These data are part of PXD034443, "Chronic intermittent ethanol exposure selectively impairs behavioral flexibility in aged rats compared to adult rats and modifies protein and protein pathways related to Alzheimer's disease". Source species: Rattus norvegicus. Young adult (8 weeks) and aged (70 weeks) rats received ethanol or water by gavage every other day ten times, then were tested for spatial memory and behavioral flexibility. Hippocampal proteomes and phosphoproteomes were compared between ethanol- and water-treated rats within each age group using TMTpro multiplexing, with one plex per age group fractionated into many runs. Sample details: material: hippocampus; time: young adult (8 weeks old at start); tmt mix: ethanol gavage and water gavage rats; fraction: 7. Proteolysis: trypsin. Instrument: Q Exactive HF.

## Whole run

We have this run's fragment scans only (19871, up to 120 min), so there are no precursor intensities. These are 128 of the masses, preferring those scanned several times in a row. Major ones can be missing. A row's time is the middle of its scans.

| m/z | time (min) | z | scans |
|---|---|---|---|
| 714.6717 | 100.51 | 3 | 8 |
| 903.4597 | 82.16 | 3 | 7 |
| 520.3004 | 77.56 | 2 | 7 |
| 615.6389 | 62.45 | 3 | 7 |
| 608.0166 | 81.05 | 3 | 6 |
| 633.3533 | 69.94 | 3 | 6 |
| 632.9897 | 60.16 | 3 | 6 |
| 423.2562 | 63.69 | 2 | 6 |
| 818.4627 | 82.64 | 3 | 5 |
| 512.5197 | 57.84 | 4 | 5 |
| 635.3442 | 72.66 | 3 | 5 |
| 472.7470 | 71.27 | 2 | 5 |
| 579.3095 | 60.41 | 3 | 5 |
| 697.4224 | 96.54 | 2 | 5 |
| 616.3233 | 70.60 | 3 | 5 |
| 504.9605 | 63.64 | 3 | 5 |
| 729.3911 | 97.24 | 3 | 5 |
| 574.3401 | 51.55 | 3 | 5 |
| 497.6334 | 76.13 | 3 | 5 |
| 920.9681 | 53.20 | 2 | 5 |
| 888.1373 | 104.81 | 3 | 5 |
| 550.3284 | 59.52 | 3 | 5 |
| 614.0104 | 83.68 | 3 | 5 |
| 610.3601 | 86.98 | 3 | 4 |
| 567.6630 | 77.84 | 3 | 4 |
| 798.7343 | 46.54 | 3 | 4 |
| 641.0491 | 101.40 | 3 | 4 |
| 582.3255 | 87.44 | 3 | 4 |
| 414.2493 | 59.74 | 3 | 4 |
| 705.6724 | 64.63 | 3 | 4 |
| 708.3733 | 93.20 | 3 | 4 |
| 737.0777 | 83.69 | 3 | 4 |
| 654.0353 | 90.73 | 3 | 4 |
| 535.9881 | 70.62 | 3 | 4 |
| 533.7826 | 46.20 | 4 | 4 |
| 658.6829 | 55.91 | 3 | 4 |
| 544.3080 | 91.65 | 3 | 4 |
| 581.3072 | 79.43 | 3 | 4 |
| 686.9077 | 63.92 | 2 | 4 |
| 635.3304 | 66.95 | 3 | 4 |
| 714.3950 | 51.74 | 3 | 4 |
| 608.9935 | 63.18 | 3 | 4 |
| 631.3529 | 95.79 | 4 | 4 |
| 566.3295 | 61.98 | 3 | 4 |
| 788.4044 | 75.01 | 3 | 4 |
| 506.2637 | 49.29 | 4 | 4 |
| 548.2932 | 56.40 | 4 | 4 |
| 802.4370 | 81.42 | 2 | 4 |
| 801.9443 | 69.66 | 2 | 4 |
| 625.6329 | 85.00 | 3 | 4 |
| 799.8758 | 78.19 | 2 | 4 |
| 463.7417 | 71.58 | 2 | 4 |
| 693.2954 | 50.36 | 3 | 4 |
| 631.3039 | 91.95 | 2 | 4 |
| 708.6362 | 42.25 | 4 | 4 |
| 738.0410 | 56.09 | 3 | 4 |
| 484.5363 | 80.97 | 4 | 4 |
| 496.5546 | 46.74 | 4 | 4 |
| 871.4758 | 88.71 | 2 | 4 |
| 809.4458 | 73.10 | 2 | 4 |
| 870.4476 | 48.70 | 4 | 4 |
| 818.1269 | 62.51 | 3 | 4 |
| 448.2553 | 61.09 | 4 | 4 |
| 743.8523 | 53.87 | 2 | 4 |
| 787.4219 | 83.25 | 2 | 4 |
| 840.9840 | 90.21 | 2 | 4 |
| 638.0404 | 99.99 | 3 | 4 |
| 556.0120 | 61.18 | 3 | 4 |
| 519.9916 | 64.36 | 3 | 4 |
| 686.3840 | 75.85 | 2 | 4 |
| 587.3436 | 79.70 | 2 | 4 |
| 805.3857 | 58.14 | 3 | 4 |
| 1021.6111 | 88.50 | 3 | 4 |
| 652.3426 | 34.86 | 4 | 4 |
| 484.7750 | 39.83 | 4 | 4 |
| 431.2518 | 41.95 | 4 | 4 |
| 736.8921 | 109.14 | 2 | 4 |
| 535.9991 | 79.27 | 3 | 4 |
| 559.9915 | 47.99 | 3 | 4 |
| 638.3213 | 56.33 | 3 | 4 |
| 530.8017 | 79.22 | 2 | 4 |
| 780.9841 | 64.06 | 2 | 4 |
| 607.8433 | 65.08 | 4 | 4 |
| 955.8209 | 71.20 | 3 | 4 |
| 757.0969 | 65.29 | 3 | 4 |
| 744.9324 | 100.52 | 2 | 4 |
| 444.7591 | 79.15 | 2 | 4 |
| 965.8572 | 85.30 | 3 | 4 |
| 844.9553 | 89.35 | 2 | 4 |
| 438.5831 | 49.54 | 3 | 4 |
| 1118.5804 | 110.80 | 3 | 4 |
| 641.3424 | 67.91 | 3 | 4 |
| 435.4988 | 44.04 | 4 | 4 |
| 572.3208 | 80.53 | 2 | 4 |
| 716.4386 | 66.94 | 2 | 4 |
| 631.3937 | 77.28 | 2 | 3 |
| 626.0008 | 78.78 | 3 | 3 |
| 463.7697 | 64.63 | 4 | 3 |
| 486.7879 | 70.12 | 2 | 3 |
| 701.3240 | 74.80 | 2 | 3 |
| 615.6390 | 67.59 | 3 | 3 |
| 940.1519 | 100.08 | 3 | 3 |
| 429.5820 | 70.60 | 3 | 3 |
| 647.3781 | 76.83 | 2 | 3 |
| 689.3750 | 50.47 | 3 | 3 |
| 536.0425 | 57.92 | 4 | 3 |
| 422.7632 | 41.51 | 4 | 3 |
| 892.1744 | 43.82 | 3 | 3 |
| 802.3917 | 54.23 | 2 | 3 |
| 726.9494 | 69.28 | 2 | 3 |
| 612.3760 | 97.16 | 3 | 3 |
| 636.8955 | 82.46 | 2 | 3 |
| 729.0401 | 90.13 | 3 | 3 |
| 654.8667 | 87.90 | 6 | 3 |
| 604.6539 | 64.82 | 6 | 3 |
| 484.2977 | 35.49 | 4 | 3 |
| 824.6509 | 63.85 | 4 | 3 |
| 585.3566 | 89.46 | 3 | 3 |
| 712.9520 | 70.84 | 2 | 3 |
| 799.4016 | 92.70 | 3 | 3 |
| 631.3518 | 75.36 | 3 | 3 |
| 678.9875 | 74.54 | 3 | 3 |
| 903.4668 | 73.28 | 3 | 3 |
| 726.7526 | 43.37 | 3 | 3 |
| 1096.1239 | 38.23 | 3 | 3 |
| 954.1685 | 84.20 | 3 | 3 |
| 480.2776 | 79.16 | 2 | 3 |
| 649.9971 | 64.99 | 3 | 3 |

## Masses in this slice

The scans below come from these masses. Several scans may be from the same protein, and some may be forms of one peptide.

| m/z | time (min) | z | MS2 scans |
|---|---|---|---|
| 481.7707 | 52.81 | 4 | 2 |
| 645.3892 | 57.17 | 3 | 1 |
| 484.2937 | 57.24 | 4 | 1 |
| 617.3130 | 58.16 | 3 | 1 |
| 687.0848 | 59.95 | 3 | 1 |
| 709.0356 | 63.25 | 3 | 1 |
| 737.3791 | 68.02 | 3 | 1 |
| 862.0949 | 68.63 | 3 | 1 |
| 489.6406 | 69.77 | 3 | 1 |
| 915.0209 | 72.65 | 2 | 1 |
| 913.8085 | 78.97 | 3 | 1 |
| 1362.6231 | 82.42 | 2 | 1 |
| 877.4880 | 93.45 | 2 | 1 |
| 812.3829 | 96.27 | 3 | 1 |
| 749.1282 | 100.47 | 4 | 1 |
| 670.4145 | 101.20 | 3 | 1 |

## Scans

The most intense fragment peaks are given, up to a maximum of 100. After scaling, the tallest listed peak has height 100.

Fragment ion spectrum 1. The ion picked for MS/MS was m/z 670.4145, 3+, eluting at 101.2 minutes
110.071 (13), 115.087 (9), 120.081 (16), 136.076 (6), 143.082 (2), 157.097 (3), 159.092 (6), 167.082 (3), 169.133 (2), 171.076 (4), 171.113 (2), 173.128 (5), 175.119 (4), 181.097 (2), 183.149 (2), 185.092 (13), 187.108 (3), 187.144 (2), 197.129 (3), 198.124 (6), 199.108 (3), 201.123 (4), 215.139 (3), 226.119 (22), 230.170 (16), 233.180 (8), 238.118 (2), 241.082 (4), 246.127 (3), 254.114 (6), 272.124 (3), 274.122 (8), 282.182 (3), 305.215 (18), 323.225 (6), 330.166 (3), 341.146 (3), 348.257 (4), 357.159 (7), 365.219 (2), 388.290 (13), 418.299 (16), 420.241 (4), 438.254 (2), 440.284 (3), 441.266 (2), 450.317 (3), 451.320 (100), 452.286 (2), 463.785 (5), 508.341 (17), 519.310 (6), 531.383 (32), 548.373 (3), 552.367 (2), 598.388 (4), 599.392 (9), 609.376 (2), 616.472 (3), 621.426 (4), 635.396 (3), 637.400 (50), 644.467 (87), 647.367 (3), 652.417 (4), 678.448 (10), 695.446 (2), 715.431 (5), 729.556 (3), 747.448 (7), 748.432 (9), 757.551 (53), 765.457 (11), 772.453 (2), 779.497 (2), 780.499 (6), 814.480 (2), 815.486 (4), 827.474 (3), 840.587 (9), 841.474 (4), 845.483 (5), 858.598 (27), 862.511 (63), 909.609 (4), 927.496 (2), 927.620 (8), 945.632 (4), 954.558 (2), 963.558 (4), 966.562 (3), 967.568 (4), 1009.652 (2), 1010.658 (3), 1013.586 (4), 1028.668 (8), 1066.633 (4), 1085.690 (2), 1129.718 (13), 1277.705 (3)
Marked peaks: imm(W) (159.092), TP-CO internal (171.113), TP-H2O internal (181.097), IT-CO internal (187.144), IT-H2O internal (197.129), PQ-CO internal (198.124), TP internal (199.108), IT internal (215.139), PQ internal (226.119), cleaved tag (305.215), b1 (418.299), y1 (451.320), b2 (531.383), a3 (616.472), y2 (637.400), b3 (644.467), a4 (729.556), y3-H2O (747.448), y3-NH3 (748.432), b4 (757.551), y3 (765.457), b5-H2O (840.587), y4-NH3 (845.483), b5 (858.598), y4 (862.511), b6-H2O (927.620), b6 (945.632), y5 (963.558), b7-H2O (1028.668), b8-H2O (1129.718)
Top hit: (+304.21)-LLLITSTTPQWK(+304.21)
Probability correct: 0.99
Not ruled out: -
Source protein: Kelch repeat and BTB domain containing 7 (Kbtbd7, A0A8I6AT07)

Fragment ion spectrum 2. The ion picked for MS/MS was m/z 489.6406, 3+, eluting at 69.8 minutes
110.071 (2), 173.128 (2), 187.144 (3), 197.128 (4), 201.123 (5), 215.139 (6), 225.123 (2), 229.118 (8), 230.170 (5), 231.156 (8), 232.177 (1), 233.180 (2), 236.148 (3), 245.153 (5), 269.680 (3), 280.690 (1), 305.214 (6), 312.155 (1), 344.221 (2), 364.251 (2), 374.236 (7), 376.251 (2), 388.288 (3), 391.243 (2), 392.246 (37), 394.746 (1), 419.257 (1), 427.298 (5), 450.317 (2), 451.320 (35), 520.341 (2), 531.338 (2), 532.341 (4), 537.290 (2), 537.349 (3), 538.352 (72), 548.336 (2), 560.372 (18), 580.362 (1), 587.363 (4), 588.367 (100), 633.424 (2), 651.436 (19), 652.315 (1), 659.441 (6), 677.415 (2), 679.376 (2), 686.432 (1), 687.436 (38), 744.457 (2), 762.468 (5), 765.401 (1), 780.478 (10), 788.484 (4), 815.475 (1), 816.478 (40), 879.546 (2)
Marked peaks: LS-CO internal (173.128), PV internal (197.128), LS internal (201.123), VE internal (229.118), y2++ (269.680), cleaved tag (305.214), a1 (364.251), b1 (392.246), y1 (451.320), y2-H2O (520.341), y2 (538.352), a3 (560.372), b3 (588.367), y3-H2O (633.424), y3 (651.436), a4 (659.441), b4 (687.436), y4-H2O (762.468), y4 (780.478), a5 (788.484), b5 (816.478), y5 (879.546)
Top hit: (+304.21)-SPVVELSK(+304.21)
Probability correct: 0.99
Not ruled out: -
Source protein: Beta-adrenergic receptor kinase 1 (Grk2, P26817)

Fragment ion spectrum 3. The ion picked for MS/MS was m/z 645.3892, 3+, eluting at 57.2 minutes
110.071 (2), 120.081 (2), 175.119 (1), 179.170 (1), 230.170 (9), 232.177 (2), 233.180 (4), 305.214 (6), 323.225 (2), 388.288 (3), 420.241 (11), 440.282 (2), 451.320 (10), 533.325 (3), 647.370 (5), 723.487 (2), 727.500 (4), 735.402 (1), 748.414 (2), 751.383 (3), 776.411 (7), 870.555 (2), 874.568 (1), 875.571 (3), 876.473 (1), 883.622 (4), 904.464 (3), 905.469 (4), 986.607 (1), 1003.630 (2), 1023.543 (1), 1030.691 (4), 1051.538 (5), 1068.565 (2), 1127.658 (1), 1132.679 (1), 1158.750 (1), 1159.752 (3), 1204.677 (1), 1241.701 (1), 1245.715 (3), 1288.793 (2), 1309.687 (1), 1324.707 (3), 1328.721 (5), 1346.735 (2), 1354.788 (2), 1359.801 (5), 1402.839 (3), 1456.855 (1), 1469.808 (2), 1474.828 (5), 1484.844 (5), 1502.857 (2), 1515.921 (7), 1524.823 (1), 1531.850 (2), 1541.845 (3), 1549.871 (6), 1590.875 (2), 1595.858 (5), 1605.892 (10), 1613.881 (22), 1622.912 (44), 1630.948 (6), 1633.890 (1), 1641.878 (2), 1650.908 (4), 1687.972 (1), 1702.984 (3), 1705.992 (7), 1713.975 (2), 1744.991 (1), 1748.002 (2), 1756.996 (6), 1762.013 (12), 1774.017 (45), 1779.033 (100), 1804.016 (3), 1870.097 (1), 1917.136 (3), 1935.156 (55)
Marked peaks: imm(F) (120.081), cleaved tag (305.214), b1 (420.241), y1 (451.320), b2 (533.325), b3 (647.370), a4 (748.414), b4 (776.411), a5 (876.473), y2 (883.622), b5 (904.464), a6 (1023.543), y3 (1030.691), b6 (1051.538), y4 (1158.750)
Top hit: (+304.21)-DLNEQFK(+304.21)K(+304.21)
Probability correct: 0.90
Not ruled out: -
Source protein: Cullin-1 (Cul1, B1WBY1)

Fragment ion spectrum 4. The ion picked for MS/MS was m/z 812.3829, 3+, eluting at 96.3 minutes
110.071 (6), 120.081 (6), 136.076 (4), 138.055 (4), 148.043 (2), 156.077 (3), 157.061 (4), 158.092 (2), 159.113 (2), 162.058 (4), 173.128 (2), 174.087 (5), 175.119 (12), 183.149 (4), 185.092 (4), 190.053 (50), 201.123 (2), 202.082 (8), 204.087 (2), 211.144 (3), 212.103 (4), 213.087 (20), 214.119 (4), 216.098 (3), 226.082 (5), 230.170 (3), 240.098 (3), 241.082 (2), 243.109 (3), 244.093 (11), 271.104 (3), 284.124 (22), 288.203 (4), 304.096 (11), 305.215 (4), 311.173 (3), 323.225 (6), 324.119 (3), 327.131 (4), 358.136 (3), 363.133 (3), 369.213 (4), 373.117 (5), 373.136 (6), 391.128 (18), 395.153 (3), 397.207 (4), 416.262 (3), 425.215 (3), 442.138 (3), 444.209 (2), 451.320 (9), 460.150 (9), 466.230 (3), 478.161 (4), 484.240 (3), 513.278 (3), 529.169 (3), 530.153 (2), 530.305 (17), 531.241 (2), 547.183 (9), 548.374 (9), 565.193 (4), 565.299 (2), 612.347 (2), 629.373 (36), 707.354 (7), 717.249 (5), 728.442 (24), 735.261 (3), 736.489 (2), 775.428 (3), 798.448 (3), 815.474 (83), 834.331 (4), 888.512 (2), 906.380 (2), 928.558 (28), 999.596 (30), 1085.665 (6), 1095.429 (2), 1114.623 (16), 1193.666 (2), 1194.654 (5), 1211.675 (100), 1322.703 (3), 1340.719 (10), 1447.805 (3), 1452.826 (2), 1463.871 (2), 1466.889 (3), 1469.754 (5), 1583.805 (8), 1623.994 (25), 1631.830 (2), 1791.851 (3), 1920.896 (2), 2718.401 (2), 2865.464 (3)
Marked peaks: y1-NH3 (158.092), a1 (162.058), TV-CO internal (173.128), NS-CO internal (174.087), y1 (175.119), PD-CO internal (185.092), b1 (190.053), TV internal (201.123), NS internal (202.082), PD internal (213.087), VN internal (214.119), NE-CO internal (216.098), NE-H2O internal (226.082), b2-CH4SO (240.098), NQ internal (243.109), NE internal (244.093), PDA internal (284.124), y2 (288.203), b2 (304.096), b3-CH4SO (327.131), a3 (363.133), b3-H2O (373.117), NEE internal (373.136), b3 (391.128), PDAL internal (397.207), y3 (416.262), TVNE internal (444.209), b4-H2O (460.150), b4 (478.161), PDALS internal (484.240), y4-NH3 (513.278), y4 (530.305), b5-H2O (547.183), b5 (565.193), y5-NH3 (612.347), y5 (629.373), y6 (728.442), b7-H2O (735.261), y7-NH3 (798.448), y7 (815.474), b8-H2O (834.331), y8 (928.558), y9 (999.596), b10 (1095.429), y10 (1114.623), y11-H2O (1193.666), y11-NH3 (1194.654), y11 (1211.675), y12-H2O (1322.703), y12 (1340.719), y13 (1469.754), y14 (1583.805)
Top hit: (+42.01)-M(+15.99)NSSSSTVNEEPDALSVVNQLR
Probability correct: 0.99
Not ruled out: -
Source protein: Armadillo repeat-containing protein 1 (Armc1, A0A9K3Y717)

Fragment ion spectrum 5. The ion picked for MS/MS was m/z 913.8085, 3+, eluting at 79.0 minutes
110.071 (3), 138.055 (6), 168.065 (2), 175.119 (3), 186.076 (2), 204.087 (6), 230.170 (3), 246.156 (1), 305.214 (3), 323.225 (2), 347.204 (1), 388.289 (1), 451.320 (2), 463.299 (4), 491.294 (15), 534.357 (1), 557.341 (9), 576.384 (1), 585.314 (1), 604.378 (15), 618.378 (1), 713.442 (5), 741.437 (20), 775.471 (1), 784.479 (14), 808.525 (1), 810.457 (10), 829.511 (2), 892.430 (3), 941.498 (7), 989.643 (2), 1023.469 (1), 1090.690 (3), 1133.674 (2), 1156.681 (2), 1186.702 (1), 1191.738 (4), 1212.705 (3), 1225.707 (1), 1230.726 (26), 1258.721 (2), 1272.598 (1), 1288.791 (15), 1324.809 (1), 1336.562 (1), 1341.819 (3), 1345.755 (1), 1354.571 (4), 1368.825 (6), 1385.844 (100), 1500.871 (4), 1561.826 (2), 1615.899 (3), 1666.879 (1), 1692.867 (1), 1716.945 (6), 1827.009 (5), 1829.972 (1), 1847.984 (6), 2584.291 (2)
Marked peaks: imm(H) (110.071), y1 (175.119), y2 (246.156), cleaved tag (305.214), y3 (347.204), a1 (463.299), b1 (491.294), TK(+304.21) internal (534.357), y5 (557.341), a2 (576.384), b2 (604.378), a3 (713.442), b3 (741.437), PPTTK(+304.21) internal (829.511), b4 (892.430), y6 (989.643), b5 (1023.469), y7 (1090.690), y8 (1191.738), y9 (1288.791), b8-H2O (1336.562), b8 (1354.571), y10-NH3 (1368.825), y10 (1385.844), y11 (1500.871), y12 (1615.899), y13 (1716.945), y14-H2O (1829.972), y14 (1847.984)
Top hit: (+304.21)-WLHC(+47.98)MTDDPPTTK(+304.21)PLTAR
Probability correct: 0.90
Not ruled out: -
Source protein: NADH dehydrogenase [ubiquinone] 1 alpha subcomplex subunit 12 (Ndufa12, F1LXA0)

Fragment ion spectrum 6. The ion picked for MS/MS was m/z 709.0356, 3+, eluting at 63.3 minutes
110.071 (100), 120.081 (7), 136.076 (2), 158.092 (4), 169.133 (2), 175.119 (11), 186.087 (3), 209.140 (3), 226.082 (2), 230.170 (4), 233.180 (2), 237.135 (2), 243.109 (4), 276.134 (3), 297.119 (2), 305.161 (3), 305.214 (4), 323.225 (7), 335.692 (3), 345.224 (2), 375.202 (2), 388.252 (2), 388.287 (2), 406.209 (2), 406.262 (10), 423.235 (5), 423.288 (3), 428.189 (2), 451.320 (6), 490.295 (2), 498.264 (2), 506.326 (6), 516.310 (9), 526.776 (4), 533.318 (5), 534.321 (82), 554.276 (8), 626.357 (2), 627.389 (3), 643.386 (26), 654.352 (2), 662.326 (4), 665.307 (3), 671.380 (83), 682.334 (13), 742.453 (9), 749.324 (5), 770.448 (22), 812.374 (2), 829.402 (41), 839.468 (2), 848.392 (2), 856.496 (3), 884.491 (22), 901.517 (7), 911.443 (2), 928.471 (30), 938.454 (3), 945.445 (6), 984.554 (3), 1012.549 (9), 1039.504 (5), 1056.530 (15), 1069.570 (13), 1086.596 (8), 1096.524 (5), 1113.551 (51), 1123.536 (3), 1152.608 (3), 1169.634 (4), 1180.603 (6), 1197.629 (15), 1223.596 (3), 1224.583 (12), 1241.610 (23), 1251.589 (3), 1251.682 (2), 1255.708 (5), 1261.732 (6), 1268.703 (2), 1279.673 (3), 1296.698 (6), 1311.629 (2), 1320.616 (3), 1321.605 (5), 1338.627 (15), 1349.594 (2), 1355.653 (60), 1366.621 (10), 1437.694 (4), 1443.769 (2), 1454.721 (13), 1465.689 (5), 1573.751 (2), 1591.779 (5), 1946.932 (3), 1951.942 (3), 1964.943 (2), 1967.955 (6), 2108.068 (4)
Marked peaks: imm(H) (110.071), imm(F) (120.081), y1-NH3 (158.092), y1 (175.119), QG internal (186.087), HV-CO internal (209.140), HV internal (237.135), NQ internal (243.109), FQ internal (276.134), y2-NH3 (305.161), cleaved tag (305.214), QVF internal (375.202), y3-NH3 (406.209), b1 (406.262), y3 (423.235), NQGQ internal (428.189), b6-NH3++ (498.264), a2 (506.326), b2-H2O (516.310), b7-NH3++ (526.776), b2 (534.321), y4 (554.276), a3 (643.386), b3-NH3 (654.352), y5-NH3 (665.307), b3 (671.380), y5 (682.334), a4 (742.453), b4 (770.448), y6-NH3 (812.374), y6 (829.402), a5 (856.496), b5 (884.491), y7-NH3 (911.443), y7 (928.471), a6 (984.554), b6 (1012.549), y8-NH3 (1039.504), y8 (1056.530), b7 (1069.570), y9-NH3 (1096.524), y9 (1113.551), a8 (1169.634), b8-NH3 (1180.603), b8 (1197.629), y10-H2O (1223.596), y10-NH3 (1224.583), y10 (1241.610), a9 (1268.703), b9-NH3 (1279.673), b9 (1296.698), y11-NH3 (1338.627), y11 (1355.653), y12-NH3 (1437.694), b10 (1443.769), y12 (1454.721), y13 (1591.779)
Top hit: (+304.21)-TQHVNQGQVFQMTFR
Probability correct: 0.99
Not ruled out: -
Source protein: Astrotactin-2 (Astn2, A0A096MK06)

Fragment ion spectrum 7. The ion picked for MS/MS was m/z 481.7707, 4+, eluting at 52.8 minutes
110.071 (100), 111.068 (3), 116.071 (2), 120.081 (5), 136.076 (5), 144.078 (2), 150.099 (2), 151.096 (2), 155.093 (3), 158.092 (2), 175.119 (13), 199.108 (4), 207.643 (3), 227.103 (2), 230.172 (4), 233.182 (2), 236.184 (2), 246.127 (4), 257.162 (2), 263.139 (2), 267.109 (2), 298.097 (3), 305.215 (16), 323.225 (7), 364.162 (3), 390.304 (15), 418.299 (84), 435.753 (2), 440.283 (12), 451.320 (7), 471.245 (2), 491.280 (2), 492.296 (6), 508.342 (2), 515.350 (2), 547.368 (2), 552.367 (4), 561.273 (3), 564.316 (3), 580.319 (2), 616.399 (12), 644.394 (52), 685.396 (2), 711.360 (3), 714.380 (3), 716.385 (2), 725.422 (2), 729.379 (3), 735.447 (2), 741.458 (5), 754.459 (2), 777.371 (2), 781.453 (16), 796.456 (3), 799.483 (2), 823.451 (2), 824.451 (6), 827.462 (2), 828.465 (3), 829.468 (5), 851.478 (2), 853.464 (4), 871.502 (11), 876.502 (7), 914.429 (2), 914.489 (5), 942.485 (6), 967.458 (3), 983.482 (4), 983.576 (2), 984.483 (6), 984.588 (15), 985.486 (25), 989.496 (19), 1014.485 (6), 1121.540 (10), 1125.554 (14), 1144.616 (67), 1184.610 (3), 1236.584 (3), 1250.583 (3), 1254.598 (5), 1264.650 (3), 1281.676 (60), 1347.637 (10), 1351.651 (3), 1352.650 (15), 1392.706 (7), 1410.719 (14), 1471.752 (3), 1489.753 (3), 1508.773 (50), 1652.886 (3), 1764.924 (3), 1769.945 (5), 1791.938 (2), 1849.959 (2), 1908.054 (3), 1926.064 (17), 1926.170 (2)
Marked peaks: none
Top hit: no confident match

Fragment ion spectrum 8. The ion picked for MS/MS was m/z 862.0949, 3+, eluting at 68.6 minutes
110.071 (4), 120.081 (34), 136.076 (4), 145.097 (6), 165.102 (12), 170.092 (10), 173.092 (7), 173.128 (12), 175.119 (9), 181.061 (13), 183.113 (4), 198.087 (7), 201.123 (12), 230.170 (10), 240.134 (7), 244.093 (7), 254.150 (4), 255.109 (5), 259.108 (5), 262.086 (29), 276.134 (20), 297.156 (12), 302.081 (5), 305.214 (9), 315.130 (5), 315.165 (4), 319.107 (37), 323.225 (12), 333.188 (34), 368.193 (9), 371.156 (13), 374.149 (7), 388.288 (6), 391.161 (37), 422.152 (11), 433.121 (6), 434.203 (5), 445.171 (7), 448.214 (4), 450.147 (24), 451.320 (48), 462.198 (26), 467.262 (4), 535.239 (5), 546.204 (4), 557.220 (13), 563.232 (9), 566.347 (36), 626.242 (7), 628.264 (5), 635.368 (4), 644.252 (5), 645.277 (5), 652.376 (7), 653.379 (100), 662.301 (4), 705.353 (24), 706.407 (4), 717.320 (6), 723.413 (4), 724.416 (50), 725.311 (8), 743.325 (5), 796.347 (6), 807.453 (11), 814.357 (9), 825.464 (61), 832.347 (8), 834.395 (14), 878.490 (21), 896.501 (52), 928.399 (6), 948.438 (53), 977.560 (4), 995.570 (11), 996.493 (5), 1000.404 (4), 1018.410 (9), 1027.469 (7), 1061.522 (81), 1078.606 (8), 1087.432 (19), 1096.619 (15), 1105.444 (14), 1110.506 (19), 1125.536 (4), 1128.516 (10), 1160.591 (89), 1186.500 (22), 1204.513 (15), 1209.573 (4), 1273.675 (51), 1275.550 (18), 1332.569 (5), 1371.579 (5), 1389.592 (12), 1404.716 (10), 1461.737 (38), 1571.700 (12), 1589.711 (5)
Marked peaks: imm(F) (120.081), AT-CO internal (145.097), AT internal (173.092), VT-CO internal (173.128), VT-H2O internal (183.113), VT internal (201.123), QD internal (244.093), b2-NH3 (259.108), b2 (276.134), cleaved tag (305.214), QDA internal (315.130), SVAG internal (315.165), DAPS internal (371.156), b3 (391.161), a4 (434.203), b4-NH3 (445.171), y1 (451.320), b4 (462.198), PSADGE internal (557.220), y2 (566.347), y3-H2O (635.368), y3 (653.379), y4-H2O (706.407), b7 (717.320), y4 (724.416), y5-H2O (807.453), y5 (825.464), b8 (832.347), y6-H2O (878.490), y6 (896.501), y7-H2O (977.560), y7 (995.570), b10-H2O (1000.404), b10 (1018.410), y8-H2O (1078.606), b11-H2O (1087.432), y8 (1096.619), b11 (1105.444), b12-H2O (1186.500), b12 (1204.513), b13 (1275.550), b14 (1332.569), b15-H2O (1371.579), b15 (1389.592), b17-H2O (1571.700), b17 (1589.711)
Top hit: FQDAPSADGESVAGGVTVATASDK(+304.21)
Probability correct: 0.99
Not ruled out: -
Source protein: Calpastatin (Cast, P27321)

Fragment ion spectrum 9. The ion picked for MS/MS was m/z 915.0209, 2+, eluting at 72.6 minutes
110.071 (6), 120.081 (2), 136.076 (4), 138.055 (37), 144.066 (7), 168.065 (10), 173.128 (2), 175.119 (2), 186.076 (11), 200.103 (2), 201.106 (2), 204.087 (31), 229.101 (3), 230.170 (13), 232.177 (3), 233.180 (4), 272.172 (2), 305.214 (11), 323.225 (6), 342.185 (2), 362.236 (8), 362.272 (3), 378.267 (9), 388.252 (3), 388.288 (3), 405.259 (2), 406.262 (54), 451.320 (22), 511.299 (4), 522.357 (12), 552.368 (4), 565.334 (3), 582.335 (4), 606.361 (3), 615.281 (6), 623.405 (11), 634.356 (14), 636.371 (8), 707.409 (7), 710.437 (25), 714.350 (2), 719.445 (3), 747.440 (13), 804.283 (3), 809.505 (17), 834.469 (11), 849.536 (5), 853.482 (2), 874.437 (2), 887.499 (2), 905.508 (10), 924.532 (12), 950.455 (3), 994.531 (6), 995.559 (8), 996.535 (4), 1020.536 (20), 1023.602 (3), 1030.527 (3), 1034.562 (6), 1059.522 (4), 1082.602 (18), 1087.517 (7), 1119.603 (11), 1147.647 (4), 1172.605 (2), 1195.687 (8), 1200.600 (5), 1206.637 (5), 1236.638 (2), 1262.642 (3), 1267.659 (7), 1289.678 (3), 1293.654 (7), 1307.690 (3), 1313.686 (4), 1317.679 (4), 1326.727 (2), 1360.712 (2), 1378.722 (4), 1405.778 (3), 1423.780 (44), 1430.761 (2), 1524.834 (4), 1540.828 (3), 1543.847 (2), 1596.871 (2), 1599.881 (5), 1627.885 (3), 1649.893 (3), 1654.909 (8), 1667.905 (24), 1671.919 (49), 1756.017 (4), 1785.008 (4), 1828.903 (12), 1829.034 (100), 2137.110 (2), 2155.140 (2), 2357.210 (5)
Marked peaks: cleaved tag (305.214), PML internal (342.185), a1 (378.267), b1 (406.262), y1 (451.320), y2 (522.357), a3 (606.361), PMLSAD internal (615.281), y3 (623.405), b3 (634.356), y4 (710.437), a4 (719.445), b4 (747.440), y5 (809.505), b5 (834.469), b6-H2O (887.499), b6 (905.508), y6 (924.532), b7 (1020.536), y8 (1082.602), b8 (1119.603), y9 (1195.687), b9 (1206.637), b10-H2O (1289.678), b10 (1307.690), y10 (1326.727), b11-H2O (1360.712), b11 (1378.722), y11-H2O (1405.778), y11 (1423.780), parent (1829.034)
Top hit: (+304.21)-TPMLSADVSTAK(+304.21)
Probability correct: 0.99
Not ruled out: -
Source protein: Tenascin (Tnc, A0A8I6ARC1)

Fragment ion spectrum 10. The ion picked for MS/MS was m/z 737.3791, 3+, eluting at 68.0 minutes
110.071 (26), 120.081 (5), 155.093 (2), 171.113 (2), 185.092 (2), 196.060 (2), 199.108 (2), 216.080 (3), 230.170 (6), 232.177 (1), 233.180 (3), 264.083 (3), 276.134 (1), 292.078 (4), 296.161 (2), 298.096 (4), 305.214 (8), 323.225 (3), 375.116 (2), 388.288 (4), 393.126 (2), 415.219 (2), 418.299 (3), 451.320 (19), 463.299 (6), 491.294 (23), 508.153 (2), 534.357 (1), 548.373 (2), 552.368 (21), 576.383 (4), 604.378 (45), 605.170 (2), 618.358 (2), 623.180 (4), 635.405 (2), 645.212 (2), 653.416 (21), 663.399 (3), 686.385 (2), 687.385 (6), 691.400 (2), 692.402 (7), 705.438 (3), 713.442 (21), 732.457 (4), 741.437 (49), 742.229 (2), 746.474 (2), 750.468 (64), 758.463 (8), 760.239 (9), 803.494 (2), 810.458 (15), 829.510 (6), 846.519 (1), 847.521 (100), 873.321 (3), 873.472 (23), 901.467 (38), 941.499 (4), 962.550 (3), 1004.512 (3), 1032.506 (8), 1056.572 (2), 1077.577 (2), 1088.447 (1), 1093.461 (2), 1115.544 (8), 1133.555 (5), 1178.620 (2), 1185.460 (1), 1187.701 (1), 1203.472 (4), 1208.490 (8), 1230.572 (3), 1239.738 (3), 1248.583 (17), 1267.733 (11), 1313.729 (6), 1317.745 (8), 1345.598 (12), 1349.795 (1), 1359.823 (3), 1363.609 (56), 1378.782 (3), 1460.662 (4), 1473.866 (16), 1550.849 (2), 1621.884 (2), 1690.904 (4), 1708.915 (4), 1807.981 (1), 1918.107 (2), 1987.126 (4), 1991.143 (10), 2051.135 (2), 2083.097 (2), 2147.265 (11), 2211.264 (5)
Compared with scan 5, the neutral mass is about 529.29 Da lighter. Recurring here: that scan's b1, b2 and b3.
Marked peaks: imm(H) (110.071), PT-CO internal (171.113), PT internal (199.108), C(+57.02)M-CO internal (264.083), C(+57.02)M internal (292.078), PPT internal (296.161), HC(+57.02) internal (298.096), cleaved tag (305.214), C(+57.02)MT-H2O internal (375.116), C(+57.02)MT internal (393.126), y1 (451.320), a1 (463.299), b1 (491.294), C(+57.02)MTD internal (508.153), y2-H2O (534.357), y2 (552.368), a2 (576.383), b2 (604.378), y3-H2O (635.405), y3 (653.416), a3 (713.442), y4-H2O (732.457), b3 (741.437), y4 (750.468), y5-H2O (829.510), y5 (847.521), a4 (873.472), b4 (901.467), y6 (962.550), a5 (1004.512), b5 (1032.506), y7 (1077.577), b6-H2O (1115.544), b6 (1133.555), y8 (1178.620), b7-H2O (1230.572), b7 (1248.583), b8-H2O (1345.598), b8 (1363.609), b9 (1460.662)
Top hit: (+304.21)-WLHC(+57.02)MTDDPPTTK(+304.21)
Probability correct: 0.99
Not ruled out: -
Source protein: NADH dehydrogenase [ubiquinone] 1 alpha subcomplex subunit 12 (Ndufa12, F1LXA0)

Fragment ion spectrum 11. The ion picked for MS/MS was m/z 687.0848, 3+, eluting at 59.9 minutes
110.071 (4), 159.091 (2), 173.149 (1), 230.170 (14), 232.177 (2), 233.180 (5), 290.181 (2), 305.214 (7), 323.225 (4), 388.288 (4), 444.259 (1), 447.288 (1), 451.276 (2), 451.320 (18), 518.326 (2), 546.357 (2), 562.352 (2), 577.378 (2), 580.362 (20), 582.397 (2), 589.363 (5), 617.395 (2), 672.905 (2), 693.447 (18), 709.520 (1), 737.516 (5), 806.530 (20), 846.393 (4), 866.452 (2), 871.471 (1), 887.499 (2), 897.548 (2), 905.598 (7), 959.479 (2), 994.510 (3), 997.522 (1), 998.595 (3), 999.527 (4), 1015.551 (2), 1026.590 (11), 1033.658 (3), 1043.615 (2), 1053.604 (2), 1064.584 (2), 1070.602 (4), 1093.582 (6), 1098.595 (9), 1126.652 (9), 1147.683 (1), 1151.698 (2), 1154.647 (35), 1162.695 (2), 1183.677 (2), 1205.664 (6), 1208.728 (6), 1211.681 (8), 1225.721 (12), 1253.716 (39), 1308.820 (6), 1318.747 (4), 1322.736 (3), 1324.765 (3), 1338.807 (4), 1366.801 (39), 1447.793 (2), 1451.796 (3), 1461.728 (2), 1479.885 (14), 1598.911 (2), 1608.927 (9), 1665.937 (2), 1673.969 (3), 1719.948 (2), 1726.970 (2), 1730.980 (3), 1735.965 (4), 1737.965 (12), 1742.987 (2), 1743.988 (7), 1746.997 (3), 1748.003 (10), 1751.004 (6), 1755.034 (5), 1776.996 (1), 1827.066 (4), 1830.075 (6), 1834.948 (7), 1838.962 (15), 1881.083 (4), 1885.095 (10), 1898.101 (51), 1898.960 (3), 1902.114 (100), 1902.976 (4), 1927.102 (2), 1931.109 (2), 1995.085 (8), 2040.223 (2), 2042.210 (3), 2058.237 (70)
Marked peaks: cleaved tag (305.214), y1 (451.320), y2-H2O (562.352), y2 (580.362), y3 (693.447), a1 (709.520), b1 (737.516), y4 (806.530), b2 (897.548), y5 (905.598), a3 (998.595), b3 (1026.590), y6 (1033.658), a4 (1126.652), b4 (1154.647), y7 (1162.695), a5 (1225.721), b5 (1253.716), y8 (1322.736), a6 (1338.807), b6 (1366.801), b7 (1479.885), b8 (1608.927)
Top hit: (+304.21)-K(+304.21)C(+57.02)EQVLIEK(+304.21)
Probability correct: 0.99
Not ruled out: -
Source protein: Cullin-1 (Cul1, B1WBY1)

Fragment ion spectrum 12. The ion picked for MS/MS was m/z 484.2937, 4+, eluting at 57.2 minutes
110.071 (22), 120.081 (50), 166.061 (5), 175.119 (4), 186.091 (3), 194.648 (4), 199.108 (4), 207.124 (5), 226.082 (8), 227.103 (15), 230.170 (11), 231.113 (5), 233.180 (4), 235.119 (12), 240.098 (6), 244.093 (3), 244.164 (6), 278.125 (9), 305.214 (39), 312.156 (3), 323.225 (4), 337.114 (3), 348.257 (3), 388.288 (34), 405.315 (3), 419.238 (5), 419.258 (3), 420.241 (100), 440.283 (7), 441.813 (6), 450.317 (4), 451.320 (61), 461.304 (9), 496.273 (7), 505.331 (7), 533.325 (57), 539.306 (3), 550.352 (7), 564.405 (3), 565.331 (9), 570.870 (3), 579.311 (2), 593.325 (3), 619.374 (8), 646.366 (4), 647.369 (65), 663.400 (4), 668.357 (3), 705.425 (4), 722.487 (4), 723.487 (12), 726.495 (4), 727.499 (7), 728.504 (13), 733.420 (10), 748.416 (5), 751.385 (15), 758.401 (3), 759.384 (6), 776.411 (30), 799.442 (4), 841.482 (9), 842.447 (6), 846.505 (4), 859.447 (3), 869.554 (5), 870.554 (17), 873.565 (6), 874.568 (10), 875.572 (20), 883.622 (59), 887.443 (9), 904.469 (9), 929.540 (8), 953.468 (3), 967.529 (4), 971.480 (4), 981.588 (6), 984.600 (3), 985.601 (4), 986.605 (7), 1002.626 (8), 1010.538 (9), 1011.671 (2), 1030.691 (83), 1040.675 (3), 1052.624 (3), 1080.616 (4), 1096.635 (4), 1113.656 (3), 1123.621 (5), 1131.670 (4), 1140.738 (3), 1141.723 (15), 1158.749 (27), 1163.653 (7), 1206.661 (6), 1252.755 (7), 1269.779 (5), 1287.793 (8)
The same neutral mass as scan 3, at another charge and at about the same time. Shared peaks include that scan's b2, b3, b4, b5, y1, y2, y3 and y4.
Marked peaks: imm(F) (120.081), NE-H2O internal (226.082), NE internal (244.093), cleaved tag (305.214), b1 (420.241), y1 (451.320), a2 (505.331), b2 (533.325), a3 (619.374), b3 (647.369), b7-H2O++ (733.420), a4 (748.416), b4-H2O (758.401), b4-NH3 (759.384), b4 (776.411), y2 (883.622), b5-NH3 (887.443), b5 (904.469), y3 (1030.691), y4-H2O (1140.738), y4-NH3 (1141.723), y4 (1158.749), y5-H2O (1269.779), y5 (1287.793)
Top hit: (+304.21)-DLNEQFK(+304.21)K(+304.21)
Probability correct: 0.99
Not ruled out: -
Source protein: Cullin-1 (Cul1, B1WBY1)

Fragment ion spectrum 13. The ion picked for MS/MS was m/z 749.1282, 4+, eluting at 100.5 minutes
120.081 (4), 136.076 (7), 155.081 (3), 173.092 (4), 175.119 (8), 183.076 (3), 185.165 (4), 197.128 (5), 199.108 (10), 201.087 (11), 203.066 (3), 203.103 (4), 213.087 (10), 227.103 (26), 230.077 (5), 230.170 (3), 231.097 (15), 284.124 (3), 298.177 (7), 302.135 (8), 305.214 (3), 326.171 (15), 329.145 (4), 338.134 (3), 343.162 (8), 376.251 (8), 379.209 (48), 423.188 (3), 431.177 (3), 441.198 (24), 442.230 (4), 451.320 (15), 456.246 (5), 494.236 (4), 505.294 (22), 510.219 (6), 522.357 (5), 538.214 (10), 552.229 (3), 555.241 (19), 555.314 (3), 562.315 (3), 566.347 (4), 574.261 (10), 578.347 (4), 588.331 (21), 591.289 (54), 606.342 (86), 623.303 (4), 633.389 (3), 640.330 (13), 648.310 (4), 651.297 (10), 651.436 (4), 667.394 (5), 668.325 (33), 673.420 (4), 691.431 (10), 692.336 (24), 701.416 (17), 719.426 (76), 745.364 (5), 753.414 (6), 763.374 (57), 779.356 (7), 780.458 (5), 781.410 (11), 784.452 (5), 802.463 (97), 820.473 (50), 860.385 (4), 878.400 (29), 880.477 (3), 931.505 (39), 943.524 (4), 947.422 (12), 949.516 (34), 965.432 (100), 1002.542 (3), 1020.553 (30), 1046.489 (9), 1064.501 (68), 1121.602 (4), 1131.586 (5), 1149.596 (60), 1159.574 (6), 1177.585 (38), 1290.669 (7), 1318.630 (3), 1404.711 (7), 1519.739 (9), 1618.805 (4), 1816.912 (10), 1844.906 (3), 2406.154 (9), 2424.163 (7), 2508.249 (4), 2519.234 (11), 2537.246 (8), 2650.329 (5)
Marked peaks: imm(F) (120.081), AT-H2O internal (155.081), AT internal (173.092), y1 (175.119), EA-H2O internal (183.076), TP internal (199.108), EA internal (201.087), SD internal (203.066), ET-CO internal (203.103), PD internal (213.087), EP internal (227.103), DN internal (230.077), ET internal (231.097), TEA-H2O internal (284.124), TEA internal (302.135), cleaved tag (305.214), PEV internal (326.171), VDN internal (329.145), DNL internal (343.162), b1 (376.251), y3 (379.209), TEAE internal (431.177), PEVD internal (441.198), VDNL internal (442.230), DNLL internal (456.246), y4 (494.236), b2 (505.294), PEVDN internal (555.241), y5-NH3 (574.261), a3 (578.347), b3-H2O (588.331), y5 (591.289), b3 (606.342), PEVDNL internal (668.325), a4 (691.431), y6 (692.336), b4-H2O (701.416), b4 (719.426), y7-H2O (745.364), y7 (763.374), b5-H2O (802.463), b5 (820.473), y8-H2O (860.385), y8 (878.400), b6-H2O (931.505), y9-H2O (947.422), b6 (949.516), y9 (965.432), b7-H2O (1002.542), b7 (1020.553), y10-H2O (1046.489), y10 (1064.501), a8 (1121.602), b8-H2O (1131.586), b8 (1149.596), y11-H2O (1159.574), y11 (1177.585), y12 (1290.669), y13 (1404.711), y14 (1519.739), y15 (1618.805), b14 (1816.912), y17 (1844.906)
Top hit: (+304.21)-AETITEAEPEVDNLLVSDATPDGFR
Probability correct: 0.99
Not ruled out: -
Source protein: Tenascin (Tnc, A0A8I6ARC1)

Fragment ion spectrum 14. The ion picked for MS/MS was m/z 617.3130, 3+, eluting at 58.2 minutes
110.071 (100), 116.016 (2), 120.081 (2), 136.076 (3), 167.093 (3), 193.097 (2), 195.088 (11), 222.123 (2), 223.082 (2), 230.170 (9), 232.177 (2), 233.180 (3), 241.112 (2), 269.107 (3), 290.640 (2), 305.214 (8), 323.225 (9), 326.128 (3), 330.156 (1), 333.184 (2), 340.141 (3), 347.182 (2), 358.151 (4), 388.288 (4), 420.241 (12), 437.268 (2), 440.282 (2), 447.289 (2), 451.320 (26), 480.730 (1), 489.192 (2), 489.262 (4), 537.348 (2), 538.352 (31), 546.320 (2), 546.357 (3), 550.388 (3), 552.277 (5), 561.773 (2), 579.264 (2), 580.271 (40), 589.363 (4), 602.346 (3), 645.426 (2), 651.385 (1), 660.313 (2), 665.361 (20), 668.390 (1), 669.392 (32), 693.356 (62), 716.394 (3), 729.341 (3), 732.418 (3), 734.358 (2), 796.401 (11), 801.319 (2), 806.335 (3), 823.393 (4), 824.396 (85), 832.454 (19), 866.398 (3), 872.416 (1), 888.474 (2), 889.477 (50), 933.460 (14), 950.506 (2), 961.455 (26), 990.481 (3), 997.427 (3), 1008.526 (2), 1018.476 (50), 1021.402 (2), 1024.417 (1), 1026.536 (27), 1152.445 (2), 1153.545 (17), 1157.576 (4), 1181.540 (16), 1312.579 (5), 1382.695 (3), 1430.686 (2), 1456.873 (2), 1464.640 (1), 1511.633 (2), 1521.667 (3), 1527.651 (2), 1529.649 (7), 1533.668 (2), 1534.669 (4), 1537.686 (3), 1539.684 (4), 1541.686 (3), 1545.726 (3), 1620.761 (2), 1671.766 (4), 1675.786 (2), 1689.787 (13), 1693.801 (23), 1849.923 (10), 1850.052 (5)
Marked peaks: imm(H) (110.071), imm(Y) (136.076), HG-CO internal (167.093), HG internal (195.088), MH-CO internal (241.112), MH internal (269.107), cleaved tag (305.214), MHG internal (326.128), HGY internal (358.151), b1 (420.241), y1 (451.320), MHGY internal (489.192), y2 (538.352), a2 (552.277), b2 (580.271), y3-H2O (651.385), a3 (665.361), y3 (669.392), b3 (693.356), a4 (796.401), b4 (824.396), y4 (832.454), y5 (889.477), a5 (933.460), b5 (961.455), a6 (990.481), y6-H2O (1008.526), b6 (1018.476), y6 (1026.536), a7 (1153.545), y7 (1157.576), b7 (1181.540), b8 (1312.579), y9 (1430.686), parent (1849.923)
Top hit: (+304.21)-DC(+57.02)IMHGYMSK(+304.21)
Probability correct: 0.99
Not ruled out: -
Source protein: Beta-adrenergic receptor kinase 1 (Grk2, P26817)

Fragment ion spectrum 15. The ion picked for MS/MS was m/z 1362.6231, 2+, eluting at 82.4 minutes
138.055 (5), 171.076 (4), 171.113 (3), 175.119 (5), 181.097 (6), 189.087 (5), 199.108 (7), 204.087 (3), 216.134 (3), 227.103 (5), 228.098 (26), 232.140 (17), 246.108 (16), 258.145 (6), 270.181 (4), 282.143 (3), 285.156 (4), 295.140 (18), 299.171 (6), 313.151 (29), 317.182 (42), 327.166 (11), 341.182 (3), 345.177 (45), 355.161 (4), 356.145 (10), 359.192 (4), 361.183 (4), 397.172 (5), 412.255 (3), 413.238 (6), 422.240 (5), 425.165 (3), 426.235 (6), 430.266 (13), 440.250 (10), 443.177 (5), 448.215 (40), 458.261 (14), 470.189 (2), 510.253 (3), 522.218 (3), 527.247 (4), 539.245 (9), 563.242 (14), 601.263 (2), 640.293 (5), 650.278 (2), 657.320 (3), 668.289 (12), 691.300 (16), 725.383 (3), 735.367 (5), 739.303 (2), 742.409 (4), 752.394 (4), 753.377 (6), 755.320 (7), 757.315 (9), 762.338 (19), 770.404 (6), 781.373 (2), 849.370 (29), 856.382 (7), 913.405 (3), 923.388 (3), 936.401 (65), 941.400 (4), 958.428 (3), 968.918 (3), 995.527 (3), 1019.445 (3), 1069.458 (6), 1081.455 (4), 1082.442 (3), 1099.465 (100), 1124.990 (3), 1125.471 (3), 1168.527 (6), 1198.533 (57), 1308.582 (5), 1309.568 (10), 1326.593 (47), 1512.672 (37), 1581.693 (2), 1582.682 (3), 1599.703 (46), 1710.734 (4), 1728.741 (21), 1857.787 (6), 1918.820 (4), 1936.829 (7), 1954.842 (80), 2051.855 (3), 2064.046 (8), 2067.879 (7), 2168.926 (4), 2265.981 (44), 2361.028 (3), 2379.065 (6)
Marked peaks: b2-H2O (171.076), PT-CO internal (171.113), y1 (175.119), PT-H2O internal (181.097), b2 (189.087), PT internal (199.108), PE internal (227.103), b3-H2O (228.098), y2 (232.140), b3 (246.108), TGV internal (258.145), GVL internal (270.181), PTN-H2O internal (295.140), PTN internal (313.151), a4 (317.182), b4-H2O (327.166), b4 (345.177), PEE internal (356.145), y3 (361.183), LPTN internal (426.235), a5 (430.266), b5-H2O (440.250), PEES internal (443.177), y4 (448.215), b5 (458.261), NPEE internal (470.189), PTNPE internal (539.245), y5 (563.242), PTNPEE internal (668.289), y6 (691.300), a8 (742.409), b8-H2O (752.394), b8-NH3 (753.377), PEESWQ internal (757.315), y7 (762.338), b8 (770.404), y8 (849.370), y9 (936.401), y17-H2O++ (968.918), y10-H2O (1081.455), y10-NH3 (1082.442), y10 (1099.465), y20-H2O++ (1124.990), y11 (1198.533), y12-H2O (1308.582), y12-NH3 (1309.568), y12 (1326.593), y13 (1512.672), y14-H2O (1581.693), y14-NH3 (1582.682), y14 (1599.703), y15-H2O (1710.734), y15 (1728.741), y16 (1857.787), y17-H2O (1936.829), y17 (1954.842), y18-NH3 (2051.855)
Top hit: STGVLPTNPEESWQVYSSAQDSEGR
Probability correct: 0.99
Not ruled out: -
Source protein: Noelin (Olfm1, Q62609)

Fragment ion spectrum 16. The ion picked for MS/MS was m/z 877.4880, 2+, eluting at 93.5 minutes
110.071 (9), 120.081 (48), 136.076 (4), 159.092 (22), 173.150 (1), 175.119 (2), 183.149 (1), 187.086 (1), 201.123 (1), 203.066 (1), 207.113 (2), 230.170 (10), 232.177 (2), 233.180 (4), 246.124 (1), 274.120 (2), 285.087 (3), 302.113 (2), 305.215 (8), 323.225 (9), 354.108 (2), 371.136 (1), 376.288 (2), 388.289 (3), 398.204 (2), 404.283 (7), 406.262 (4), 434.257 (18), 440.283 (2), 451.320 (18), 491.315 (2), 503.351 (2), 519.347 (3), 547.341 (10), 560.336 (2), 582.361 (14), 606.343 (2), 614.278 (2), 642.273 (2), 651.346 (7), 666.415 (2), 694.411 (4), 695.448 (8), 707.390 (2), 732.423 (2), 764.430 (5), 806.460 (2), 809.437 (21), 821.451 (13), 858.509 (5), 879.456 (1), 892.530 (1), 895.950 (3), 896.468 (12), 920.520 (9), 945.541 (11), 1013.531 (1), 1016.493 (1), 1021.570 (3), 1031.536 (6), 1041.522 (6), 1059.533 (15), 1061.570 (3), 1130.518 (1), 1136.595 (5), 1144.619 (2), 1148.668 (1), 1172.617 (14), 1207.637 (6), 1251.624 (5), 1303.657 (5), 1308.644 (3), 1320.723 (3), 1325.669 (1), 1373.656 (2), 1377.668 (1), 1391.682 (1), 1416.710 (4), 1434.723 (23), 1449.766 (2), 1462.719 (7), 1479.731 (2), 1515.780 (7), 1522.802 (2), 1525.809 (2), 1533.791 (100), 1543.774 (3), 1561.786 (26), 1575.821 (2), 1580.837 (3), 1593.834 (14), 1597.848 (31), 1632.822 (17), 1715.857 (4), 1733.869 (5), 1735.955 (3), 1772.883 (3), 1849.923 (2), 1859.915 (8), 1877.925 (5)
Marked peaks: imm(F) (120.081), imm(Y) (136.076), cleaved tag (305.215), a1 (406.262), b1 (434.257), y1 (451.320), a2 (519.347), b2 (547.341), y2 (582.361), a3 (666.415), b3 (694.411), y3 (695.448), b4 (809.437), y4 (858.509), b5 (896.468), y5 (945.541), a6 (1031.536), b6-H2O (1041.522), b6 (1059.533), a7 (1144.619), b7 (1172.617), y7 (1207.637), b8 (1303.657), y8 (1320.723)
Top hit: (+304.21)-EIFDSYIMK(+304.21)
Probability correct: 0.99
Not ruled out: -
Source protein: Beta-adrenergic receptor kinase 1 (Grk2, P26817)

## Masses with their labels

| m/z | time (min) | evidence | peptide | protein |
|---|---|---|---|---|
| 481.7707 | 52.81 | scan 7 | unassigned | - |
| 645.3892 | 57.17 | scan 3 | (+304.21)-DLNEQFK(+304.21)K(+304.21) | Cul1 |
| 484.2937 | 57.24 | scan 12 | (+304.21)-DLNEQFK(+304.21)K(+304.21) | Cul1 |
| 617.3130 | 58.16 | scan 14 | (+304.21)-DC(+57.02)IMHGYMSK(+304.21) | Grk2 |
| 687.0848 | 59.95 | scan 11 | (+304.21)-K(+304.21)C(+57.02)EQVLIEK(+304.21) | Cul1 |
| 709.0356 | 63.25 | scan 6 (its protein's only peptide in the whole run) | (+304.21)-TQHVNQGQVFQMTFR | Astn2 (rests on one peptide) |
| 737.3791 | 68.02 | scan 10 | (+304.21)-WLHC(+57.02)MTDDPPTTK(+304.21) | Ndufa12 |
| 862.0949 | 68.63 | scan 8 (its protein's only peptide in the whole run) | FQDAPSADGESVAGGVTVATASDK(+304.21) | Cast (rests on one peptide) |
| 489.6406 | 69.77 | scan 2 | (+304.21)-SPVVELSK(+304.21) | Grk2 |
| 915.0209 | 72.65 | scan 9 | (+304.21)-TPMLSADVSTAK(+304.21) | Tnc |
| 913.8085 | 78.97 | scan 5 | (+304.21)-WLHC(+47.98)MTDDPPTTK(+304.21)PLTAR | Ndufa12 |
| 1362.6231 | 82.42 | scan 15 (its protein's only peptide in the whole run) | STGVLPTNPEESWQVYSSAQDSEGR | Olfm1 (rests on one peptide) |
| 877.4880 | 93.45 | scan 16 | (+304.21)-EIFDSYIMK(+304.21) | Grk2 |
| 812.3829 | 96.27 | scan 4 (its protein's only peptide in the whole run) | (+42.01)-M(+15.99)NSSSSTVNEEPDALSVVNQLR | Armc1 (rests on one peptide) |
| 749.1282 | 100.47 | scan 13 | (+304.21)-AETITEAEPEVDNLLVSDATPDGFR | Tnc |
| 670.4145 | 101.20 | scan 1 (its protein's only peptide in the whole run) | (+304.21)-LLLITSTTPQWK(+304.21) | Kbtbd7 (rests on one peptide) |

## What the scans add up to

- Scans 2, 14 and 16: 3 peptides of Beta-adrenergic receptor kinase 1 (Grk2, P26817). These scans cover residues 107-115, 558-567 and 670-677 of its 689 residues.
- Scans 3, 11 and 12: 2 peptides of Cullin-1 (Cul1, B1WBY1). These scans cover residues 290-298 and 516-523 of its 776 residues.
- Scans 5 and 10: 2 peptides of NADH dehydrogenase [ubiquinone] 1 alpha subcomplex subunit 12 (Ndufa12, F1LXA0). These scans cover residues 93-110 of its 149 residues.
- Scans 9 and 13: 2 peptides of Tenascin (Tnc, A0A8I6ARC1). These scans cover residues 1335-1346 and 1614-1638 of its 2202 residues.